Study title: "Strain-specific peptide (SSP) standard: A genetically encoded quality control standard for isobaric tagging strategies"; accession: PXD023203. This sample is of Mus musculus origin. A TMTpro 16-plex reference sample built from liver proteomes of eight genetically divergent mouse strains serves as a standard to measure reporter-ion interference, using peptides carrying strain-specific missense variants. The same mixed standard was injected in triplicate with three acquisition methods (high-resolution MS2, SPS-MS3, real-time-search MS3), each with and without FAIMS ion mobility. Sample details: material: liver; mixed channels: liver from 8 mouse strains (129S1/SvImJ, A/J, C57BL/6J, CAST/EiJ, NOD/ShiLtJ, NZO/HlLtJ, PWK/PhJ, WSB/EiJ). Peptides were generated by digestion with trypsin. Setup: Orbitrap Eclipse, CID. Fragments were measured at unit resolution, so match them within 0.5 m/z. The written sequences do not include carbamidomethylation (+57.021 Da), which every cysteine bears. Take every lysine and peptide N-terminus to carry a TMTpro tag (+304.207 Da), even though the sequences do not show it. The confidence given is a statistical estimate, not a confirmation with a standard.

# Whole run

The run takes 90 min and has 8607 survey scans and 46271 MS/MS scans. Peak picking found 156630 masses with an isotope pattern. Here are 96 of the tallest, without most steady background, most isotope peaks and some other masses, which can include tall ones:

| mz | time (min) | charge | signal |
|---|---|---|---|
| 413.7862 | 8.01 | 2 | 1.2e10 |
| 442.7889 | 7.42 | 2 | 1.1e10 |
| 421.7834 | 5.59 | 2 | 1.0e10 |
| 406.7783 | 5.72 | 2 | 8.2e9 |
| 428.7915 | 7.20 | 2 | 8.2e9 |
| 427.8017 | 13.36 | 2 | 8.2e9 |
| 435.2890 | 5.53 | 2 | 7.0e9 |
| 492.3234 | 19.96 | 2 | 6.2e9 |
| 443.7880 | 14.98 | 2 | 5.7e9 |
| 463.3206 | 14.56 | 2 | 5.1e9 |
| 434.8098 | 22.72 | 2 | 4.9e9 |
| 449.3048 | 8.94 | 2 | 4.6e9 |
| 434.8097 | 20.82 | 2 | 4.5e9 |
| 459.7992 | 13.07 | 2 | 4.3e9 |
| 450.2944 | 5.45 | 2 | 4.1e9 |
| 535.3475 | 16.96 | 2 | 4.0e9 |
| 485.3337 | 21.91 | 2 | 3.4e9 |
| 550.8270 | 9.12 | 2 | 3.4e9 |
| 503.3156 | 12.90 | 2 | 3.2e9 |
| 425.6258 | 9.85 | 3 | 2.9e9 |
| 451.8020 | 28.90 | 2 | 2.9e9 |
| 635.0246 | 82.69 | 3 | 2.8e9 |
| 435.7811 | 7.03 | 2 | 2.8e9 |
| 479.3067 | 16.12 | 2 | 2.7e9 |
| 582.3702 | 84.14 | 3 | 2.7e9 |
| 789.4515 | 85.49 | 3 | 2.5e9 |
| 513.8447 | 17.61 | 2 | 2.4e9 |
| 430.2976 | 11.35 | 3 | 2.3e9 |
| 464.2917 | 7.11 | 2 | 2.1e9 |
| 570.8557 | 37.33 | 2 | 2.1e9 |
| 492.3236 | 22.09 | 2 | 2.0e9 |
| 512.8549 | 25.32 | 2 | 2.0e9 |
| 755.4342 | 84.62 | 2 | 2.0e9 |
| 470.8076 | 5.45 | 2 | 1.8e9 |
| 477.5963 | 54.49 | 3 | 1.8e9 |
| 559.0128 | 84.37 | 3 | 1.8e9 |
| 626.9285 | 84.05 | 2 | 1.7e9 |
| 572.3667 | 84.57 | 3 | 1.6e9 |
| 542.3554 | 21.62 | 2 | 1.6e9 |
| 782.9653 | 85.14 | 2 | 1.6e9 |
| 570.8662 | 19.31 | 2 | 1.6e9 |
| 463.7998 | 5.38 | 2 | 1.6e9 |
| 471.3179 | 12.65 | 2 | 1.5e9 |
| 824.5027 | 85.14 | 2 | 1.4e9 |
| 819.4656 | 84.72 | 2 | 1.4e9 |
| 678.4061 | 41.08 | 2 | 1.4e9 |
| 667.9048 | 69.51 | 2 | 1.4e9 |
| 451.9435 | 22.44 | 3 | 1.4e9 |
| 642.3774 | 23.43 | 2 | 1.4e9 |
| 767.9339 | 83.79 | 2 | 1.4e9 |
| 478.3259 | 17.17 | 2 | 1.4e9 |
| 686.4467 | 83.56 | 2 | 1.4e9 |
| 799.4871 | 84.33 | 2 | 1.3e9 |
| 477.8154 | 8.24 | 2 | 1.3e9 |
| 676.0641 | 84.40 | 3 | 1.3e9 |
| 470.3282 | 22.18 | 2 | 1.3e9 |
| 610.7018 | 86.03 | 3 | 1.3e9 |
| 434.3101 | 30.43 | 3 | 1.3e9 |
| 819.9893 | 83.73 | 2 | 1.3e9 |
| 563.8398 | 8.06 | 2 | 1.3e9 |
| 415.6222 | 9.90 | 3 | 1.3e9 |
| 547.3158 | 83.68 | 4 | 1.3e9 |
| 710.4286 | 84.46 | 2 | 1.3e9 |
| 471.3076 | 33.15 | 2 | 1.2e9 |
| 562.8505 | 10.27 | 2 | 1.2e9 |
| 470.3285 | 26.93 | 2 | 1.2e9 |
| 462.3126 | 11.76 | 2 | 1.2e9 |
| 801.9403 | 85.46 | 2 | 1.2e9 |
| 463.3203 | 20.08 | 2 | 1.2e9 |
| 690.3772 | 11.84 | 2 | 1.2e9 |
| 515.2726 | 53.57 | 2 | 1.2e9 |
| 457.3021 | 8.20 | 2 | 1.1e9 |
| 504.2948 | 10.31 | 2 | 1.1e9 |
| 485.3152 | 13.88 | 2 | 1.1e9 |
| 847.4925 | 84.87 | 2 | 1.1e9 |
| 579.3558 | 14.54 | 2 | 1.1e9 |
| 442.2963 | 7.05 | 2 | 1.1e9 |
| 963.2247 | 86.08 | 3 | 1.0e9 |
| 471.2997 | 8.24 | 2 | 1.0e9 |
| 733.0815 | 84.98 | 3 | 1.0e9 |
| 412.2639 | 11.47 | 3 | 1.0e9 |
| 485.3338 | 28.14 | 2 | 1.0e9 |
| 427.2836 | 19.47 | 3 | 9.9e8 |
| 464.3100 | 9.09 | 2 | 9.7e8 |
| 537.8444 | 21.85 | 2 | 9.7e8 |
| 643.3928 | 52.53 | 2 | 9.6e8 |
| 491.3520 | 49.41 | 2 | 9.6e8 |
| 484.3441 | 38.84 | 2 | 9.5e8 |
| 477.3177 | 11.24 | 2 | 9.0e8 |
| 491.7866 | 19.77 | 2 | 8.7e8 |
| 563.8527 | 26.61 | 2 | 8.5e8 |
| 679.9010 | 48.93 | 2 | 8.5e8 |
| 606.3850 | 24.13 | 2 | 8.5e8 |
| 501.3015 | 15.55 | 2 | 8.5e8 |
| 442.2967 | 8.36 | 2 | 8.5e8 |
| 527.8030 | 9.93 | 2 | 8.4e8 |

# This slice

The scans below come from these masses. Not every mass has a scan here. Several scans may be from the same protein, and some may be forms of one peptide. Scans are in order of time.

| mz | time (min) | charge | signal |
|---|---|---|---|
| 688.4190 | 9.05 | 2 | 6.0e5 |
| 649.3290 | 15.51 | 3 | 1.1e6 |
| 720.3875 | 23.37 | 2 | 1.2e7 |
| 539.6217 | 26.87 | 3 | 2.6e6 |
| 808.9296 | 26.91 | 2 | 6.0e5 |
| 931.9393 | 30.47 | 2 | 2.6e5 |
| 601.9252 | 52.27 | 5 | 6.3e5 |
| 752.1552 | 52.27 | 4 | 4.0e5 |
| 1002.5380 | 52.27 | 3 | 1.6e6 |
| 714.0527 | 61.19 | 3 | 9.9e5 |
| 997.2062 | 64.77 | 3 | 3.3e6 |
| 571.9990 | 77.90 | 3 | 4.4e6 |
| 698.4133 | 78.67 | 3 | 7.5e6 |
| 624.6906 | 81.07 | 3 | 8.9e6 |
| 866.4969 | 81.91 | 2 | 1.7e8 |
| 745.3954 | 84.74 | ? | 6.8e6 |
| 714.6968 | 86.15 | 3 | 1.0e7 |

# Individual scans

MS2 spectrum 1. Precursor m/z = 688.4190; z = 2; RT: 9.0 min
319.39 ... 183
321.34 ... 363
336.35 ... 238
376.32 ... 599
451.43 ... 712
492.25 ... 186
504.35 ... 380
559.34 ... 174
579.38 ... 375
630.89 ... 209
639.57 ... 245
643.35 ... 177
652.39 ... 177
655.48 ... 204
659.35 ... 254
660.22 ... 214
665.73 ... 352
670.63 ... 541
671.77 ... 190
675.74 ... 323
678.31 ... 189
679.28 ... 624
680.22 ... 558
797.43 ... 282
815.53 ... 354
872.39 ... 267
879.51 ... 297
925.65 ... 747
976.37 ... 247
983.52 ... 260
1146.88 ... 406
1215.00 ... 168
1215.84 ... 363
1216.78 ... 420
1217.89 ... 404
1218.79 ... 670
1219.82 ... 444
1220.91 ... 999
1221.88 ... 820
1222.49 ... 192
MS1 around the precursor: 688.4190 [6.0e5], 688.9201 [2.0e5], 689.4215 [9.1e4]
Peptide: AQGHVQK
Probability correct: 99%
Alternatives: none in contention
Peak annotations:
b_1: 376.32
y_1: 451.43
b_2: 504.35
y_2: 579.38
precursor-H2O 2+: 679.28
b_5: 797.43
y_4: 815.53
b_6: 925.65
y_6-NH3: 983.52

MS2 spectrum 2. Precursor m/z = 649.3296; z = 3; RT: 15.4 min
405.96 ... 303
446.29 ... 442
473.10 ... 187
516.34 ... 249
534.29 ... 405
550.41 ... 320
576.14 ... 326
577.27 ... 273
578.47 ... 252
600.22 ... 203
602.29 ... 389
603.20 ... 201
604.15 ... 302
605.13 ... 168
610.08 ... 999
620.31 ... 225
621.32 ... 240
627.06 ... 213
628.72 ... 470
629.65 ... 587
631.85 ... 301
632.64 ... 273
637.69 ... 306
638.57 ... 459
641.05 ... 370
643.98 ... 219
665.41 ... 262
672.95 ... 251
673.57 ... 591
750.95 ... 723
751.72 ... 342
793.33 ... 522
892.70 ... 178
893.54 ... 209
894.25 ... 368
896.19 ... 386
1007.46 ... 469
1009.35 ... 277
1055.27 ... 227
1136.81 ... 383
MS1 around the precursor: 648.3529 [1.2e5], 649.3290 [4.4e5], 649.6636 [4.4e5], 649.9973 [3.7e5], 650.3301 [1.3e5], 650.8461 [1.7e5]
Peptide: QTMQVDEHARPQTT
Probability correct: 99%
Alternatives: none in contention
Peak annotations:
y_7 2+: 405.96
y_4: 446.29
b_2-H2O: 516.34
b_2: 534.29
b_12 3+: 576.14
y_5: 602.29
y_5 iso1: 603.20
b_8 2+: 637.69
y_11 2+: 641.05
b_3: 665.41
b_9 2+: 672.95
b_10 2+: 750.95
b_4: 793.33
b_5: 892.70
b_6: 1007.46

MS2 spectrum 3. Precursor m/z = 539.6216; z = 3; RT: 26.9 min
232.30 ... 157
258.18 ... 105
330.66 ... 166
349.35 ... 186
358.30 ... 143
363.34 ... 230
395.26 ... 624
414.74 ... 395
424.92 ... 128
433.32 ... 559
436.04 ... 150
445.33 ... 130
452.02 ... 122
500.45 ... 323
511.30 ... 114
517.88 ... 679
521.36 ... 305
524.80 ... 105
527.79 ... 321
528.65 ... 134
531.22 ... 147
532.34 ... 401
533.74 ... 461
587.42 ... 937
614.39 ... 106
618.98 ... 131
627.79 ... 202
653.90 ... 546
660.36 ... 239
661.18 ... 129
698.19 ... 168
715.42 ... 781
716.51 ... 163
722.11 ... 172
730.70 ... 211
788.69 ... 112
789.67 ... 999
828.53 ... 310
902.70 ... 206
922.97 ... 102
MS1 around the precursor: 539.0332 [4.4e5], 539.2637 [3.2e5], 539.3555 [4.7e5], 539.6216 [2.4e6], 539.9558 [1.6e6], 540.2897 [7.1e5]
Peptide: QVQEIQSHMGR
Probability correct: 99%
Alternatives: none in contention
Peak annotations:
y_2: 232.30
y_6-H2O 2+: 349.35
y_6 2+: 358.30
y_3: 363.34
y_7 2+: 414.74
b_1: 433.32
b_5 2+: 452.02
y_4: 500.45
b_2: 532.34
precursor-H2O 3+: 533.74
y_5: 587.42
b_8-H2O 2+: 618.98
b_8 2+: 627.79
b_3: 660.36
b_3 iso1: 661.18
y_6: 715.42
y_6 iso1: 716.51
b_10 2+: 722.11
b_4: 789.67
y_7: 828.53
b_5: 902.70

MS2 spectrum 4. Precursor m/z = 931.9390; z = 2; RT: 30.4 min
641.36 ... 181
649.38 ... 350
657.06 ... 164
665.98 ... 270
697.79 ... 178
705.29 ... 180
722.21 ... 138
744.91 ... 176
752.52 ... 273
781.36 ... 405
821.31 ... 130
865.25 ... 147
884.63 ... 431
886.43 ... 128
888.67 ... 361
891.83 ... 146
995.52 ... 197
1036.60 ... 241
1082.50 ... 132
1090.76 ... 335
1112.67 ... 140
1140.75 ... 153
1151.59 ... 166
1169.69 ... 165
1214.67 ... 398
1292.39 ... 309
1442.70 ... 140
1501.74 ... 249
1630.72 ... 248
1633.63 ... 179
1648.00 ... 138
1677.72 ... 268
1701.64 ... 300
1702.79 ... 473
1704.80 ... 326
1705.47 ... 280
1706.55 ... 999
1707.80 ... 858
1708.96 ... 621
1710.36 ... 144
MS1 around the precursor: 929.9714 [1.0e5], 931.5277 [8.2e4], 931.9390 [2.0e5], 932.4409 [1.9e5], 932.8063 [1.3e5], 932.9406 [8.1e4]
Peptide: GGTESMSQSPYCVR
Probability correct: 70%
Alternatives: none in contention
Peak annotations:
b_4: 649.38
y_6: 781.36
b_8: 1082.50
b_9-H2O: 1151.59
b_9: 1169.69
y_10: 1214.67
y_13: 1501.74

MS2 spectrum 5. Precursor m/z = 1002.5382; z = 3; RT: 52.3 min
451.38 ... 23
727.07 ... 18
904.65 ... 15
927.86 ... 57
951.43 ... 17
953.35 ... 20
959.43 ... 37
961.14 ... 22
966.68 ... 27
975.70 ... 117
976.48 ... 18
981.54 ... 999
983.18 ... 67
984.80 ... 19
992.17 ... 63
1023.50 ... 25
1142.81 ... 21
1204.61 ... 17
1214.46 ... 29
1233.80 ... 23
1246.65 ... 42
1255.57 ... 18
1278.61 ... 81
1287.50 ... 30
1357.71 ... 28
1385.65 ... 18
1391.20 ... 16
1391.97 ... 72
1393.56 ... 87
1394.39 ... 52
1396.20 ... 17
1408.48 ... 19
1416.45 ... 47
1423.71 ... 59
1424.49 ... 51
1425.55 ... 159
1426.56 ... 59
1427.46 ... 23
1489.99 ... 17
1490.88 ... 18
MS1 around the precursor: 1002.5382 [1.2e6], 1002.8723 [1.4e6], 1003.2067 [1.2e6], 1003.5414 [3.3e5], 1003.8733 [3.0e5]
Peptide: QTM[Oxidation]QVDEHARPQTTLEQLQK
Probability correct: 90%
Alternatives: none in contention
Peak annotations:
y_1: 451.38
y_13 2+: 927.86
y_14-H2O 2+: 983.18
y_14 2+: 992.17
b_6: 1023.50
b_18 2+: 1214.46
y_8-H2O: 1246.65
y_19 2+: 1287.50

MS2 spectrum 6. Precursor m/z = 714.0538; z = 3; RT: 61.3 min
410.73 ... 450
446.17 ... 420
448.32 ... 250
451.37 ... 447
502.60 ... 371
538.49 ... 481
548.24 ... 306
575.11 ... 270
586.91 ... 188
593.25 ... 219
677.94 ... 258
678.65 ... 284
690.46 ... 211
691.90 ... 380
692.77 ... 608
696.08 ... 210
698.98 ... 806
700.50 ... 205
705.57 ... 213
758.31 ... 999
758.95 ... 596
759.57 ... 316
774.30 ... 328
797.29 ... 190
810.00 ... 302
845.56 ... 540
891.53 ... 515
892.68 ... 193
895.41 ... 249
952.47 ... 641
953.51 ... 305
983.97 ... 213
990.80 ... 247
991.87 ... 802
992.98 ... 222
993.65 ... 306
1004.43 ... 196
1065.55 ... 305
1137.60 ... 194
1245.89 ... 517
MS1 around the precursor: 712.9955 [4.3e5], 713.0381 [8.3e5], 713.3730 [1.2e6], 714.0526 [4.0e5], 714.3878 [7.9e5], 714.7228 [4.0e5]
Peptide: TNVSGGAIALGHPLGGS[Formyl]GSR
Probability correct: 20%
Alternatives: TNVSGGAIALGHPLGGSGS[Formyl]R, 20%
The peaks do not settle the modification site.
Peak annotations (top candidate):
y_9 2+: 448.32
y_6: 548.24
b_12 2+: 691.90
y_8: 758.31
b_14 2+: 797.29
b_7: 891.53
b_7 iso1: 892.68
y_9: 895.41
y_10: 952.47
y_10 iso1: 953.51
b_19 2+: 983.97
b_8: 1004.43
y_11: 1065.55

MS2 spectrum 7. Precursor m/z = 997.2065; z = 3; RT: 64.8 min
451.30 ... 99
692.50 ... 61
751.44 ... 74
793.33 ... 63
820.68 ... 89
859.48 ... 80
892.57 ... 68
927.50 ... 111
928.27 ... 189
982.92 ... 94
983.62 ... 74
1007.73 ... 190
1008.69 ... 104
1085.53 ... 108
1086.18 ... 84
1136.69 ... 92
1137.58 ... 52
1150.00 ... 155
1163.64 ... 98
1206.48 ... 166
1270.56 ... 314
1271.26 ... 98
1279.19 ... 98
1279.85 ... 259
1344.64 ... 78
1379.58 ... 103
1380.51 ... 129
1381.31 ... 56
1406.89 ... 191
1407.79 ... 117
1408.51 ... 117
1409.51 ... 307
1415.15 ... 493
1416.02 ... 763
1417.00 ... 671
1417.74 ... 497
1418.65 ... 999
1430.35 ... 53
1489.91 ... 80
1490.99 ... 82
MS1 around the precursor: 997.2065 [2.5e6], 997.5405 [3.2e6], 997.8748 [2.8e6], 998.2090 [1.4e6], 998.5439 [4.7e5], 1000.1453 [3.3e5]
Compared with scan 5, the neutral mass is about 16.00 Da lighter. Recurring here: scan 5's y_1 and y_13 2+. Moved by the same mass, divided by the ion's charge: scan 5's b_6 to 1007.73, b_18 2+ to 1206.48, y_19 2+ to 1279.19.
Peptide: QTMQVDEHARPQTTLEQLQK
Probability correct: 99%
Alternatives: none in contention
Peak annotations:
y_1: 451.30
y_3: 692.50
b_4: 793.33
y_4: 820.68
y_12 2+: 859.48
b_5: 892.57
y_13 2+: 927.50
b_6: 1007.73
b_6 iso1: 1008.69
b_16 2+: 1085.53
b_7: 1136.69
b_7 iso1: 1137.58
b_17 2+: 1150.00
y_7: 1163.64
b_18 2+: 1206.48
b_19 2+: 1270.56
y_19 2+: 1279.19
b_9: 1344.64
y_10: 1489.91
y_10 iso1: 1490.99

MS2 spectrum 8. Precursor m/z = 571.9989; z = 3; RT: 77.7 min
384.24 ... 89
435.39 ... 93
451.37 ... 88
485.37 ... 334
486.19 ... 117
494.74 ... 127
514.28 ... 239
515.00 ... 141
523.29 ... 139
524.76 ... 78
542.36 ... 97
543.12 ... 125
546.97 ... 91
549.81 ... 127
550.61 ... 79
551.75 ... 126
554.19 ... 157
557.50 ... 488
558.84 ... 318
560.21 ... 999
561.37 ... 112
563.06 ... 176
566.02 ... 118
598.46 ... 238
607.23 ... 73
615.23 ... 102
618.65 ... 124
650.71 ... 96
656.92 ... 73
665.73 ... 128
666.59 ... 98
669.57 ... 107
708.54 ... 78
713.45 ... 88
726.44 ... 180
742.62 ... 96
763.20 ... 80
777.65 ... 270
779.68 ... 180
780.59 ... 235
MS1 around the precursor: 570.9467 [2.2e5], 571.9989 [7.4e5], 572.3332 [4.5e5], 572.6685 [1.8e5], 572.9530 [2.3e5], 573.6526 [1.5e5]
Peptide: VGVPTETGALT[Dehydrated]LNR
Probability correct: 35%
Alternatives: none in contention
Peak annotations:
y_4: 485.37
y_4 iso1: 486.19
b_8 2+: 523.29
b_9 2+: 558.84
b_3: 560.21
b_3 iso1: 561.37
y_5: 598.46
b_11 2+: 656.92
y_6: 669.57
y_7-H2O: 708.54
b_12 2+: 713.45
y_7: 726.44

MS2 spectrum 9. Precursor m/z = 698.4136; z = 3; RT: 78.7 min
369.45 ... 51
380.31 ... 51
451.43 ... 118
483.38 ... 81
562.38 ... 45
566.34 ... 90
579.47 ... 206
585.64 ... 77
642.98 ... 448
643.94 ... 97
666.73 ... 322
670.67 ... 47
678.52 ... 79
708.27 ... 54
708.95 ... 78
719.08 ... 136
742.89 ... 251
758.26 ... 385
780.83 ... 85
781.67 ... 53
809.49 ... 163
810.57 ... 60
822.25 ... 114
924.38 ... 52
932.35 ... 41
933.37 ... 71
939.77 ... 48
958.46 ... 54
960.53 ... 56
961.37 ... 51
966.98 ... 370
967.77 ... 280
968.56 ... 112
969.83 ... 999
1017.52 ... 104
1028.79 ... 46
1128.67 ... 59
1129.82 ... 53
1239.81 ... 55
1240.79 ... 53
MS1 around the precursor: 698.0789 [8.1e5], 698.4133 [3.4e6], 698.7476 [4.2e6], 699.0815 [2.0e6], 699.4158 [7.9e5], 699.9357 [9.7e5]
Peptide: KVEGFDMVQK
Probability correct: 99%
Alternatives: none in contention
Peak annotations:
b_1 2+: 369.45
y_1: 451.43
b_3 2+: 483.38
y_2-NH3: 562.38
y_2: 579.47
b_5 2+: 585.64
b_6 2+: 642.98
y_3: 678.52
b_8 2+: 758.26
y_4: 809.49
y_4 iso1: 810.57
b_9 2+: 822.25
y_7: 1128.67
y_7 iso1: 1129.82

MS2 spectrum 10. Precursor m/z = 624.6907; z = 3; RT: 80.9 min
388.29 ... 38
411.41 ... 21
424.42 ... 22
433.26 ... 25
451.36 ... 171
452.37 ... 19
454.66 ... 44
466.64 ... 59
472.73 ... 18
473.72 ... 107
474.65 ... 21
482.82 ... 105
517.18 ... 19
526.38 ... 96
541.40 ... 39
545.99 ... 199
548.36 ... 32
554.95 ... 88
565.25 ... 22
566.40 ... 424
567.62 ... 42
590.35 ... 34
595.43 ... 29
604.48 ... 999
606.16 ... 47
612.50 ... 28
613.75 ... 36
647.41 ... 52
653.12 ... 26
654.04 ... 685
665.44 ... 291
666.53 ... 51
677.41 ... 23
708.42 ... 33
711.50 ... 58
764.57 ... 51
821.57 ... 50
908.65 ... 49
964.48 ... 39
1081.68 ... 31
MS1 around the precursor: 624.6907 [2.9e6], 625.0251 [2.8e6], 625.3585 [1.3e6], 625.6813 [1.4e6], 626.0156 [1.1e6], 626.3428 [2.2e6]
Peptide: DSVASTVSGVVDK
Probability correct: 99%
Alternatives: none in contention
Peak annotations:
y_5 2+: 411.41
b_6-H2O 2+: 424.42
y_1: 451.36
y_1 iso1: 452.37
b_7-H2O 2+: 473.72
b_7 2+: 482.82
b_8 2+: 526.38
b_9-H2O 2+ or y_8-H2O 2+: 545.99
y_2-H2O: 548.36
b_9 2+ or y_8 2+: 554.95
y_2: 566.40
b_10-H2O 2+: 595.43
b_10 2+: 604.48
y_3-H2O: 647.41
b_11 2+: 654.04
y_3: 665.44
y_3 iso1: 666.53
b_4: 677.41
b_12 2+: 711.50
y_5: 821.57
y_6: 908.65
b_7: 964.48

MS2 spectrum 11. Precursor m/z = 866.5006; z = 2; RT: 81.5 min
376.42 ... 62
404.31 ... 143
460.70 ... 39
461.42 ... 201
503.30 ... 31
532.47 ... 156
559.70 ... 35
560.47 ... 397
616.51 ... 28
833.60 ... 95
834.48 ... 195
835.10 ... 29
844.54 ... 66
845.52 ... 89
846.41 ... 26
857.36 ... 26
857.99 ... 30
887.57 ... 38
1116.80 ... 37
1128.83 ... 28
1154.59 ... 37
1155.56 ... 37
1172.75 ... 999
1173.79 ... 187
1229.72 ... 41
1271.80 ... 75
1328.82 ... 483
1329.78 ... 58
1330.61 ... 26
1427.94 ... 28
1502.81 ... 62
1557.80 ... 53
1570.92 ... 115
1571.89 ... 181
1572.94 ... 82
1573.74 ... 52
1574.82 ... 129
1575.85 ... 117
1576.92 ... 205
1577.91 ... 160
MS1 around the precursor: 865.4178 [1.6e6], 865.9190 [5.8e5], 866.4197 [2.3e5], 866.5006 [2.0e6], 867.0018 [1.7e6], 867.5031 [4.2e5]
Peptide: VGVPTETGALTLNR
Probability correct: 99%
Alternatives: none in contention
Peak annotations:
a_1: 376.42
b_1: 404.31
b_2: 461.42
y_4: 503.30
a_3: 532.47
b_3: 560.47
y_5: 616.51
y_8: 845.52
y_8 iso1: 846.41
b_6: 887.57
b_9: 1116.80
y_11-H2O: 1154.59
y_11: 1172.75
y_11 iso1: 1173.79
b_10: 1229.72
y_12: 1271.80
y_13: 1328.82
y_13 iso1: 1329.78

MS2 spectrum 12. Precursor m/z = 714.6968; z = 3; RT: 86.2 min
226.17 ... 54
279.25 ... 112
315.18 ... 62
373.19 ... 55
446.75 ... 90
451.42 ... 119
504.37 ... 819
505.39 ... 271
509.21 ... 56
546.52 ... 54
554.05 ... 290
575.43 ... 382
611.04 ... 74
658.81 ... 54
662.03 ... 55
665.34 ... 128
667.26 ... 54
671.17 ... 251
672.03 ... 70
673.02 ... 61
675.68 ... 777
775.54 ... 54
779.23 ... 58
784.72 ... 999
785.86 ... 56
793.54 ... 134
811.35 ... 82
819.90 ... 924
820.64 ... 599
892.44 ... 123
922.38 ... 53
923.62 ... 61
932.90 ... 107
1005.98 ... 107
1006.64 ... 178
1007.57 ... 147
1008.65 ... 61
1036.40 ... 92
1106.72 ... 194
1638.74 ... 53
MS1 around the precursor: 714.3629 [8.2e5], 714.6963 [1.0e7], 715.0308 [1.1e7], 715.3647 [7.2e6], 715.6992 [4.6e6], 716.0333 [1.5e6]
Peptide: DMDLIDVNEAFAPQFL
Probability correct: 99%
Alternatives: none in contention
Peak annotations:
y_2: 279.25
b_5 2+: 446.75
y_4: 504.37
y_4 iso1: 505.39
b_7 2+: 554.05
y_5: 575.43
b_8 2+: 611.04
b_9 2+: 675.68
b_11 2+: 784.72
y_7: 793.54
b_12-H2O 2+ or b_12-NH3 2+: 811.35
b_12 2+: 819.90
b_5: 892.44
b_14-H2O 2+: 923.62
b_14 2+: 932.90
b_15 2+: 1005.98
y_9: 1036.40
b_7: 1106.72
b_12: 1638.74

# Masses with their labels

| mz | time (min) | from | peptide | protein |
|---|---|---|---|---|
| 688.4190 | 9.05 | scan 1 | AQGHVQK | Ndufv3 |
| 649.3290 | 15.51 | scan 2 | QTMQVDEHARPQTT | Acaa2 |
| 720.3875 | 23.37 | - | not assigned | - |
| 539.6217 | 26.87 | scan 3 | QVQEIQSHMGR | Gosr2 |
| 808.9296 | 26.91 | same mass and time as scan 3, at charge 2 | QVQEIQSHMGR | Gosr2 |
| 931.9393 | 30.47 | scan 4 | GGTESMSQSPYCVR (uncertain) | Acaa2, if the peptide is right |
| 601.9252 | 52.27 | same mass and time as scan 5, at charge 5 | QTM[Oxidation]QVDEHARPQTTLEQLQK | Acaa2 |
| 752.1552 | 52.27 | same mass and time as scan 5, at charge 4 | QTM[Oxidation]QVDEHARPQTTLEQLQK | Acaa2 |
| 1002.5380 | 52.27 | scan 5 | QTM[Oxidation]QVDEHARPQTTLEQLQK | Acaa2 |
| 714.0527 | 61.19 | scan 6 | TNVSGGAIALGHPLGGS[Formyl]GSR (only a guess) | Acaa2, if the peptide is right |
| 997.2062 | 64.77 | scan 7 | QTMQVDEHARPQTTLEQLQK | Acaa2 |
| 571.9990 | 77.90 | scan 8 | VGVPTETGALT[Dehydrated]LNR (only a guess) | Acaa2, if the peptide is right |
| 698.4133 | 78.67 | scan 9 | KVEGFDMVQK | Plin2 |
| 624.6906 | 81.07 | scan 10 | DSVASTVSGVVDK | Plin2 |
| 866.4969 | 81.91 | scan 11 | VGVPTETGALTLNR | Acaa2 |
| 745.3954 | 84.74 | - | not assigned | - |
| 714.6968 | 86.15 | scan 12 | DMDLIDVNEAFAPQFL | Acaa2 |

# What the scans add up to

- Scans 2, 5, 7, 11 and 12: 4 peptides of 3-ketoacyl-CoA thiolase, mitochondrial (Acaa2, Q8BWT1). These scans cover residues 77-90, 215-234 and 313-328 of its 397 residues. Scans 4, 6 and 8 may belong here too.
- Scans 9 and 10: 2 peptides of Perilipin-2 (Plin2, P43883). These scans cover residues 128-140 and 202-211 of its 425 residues.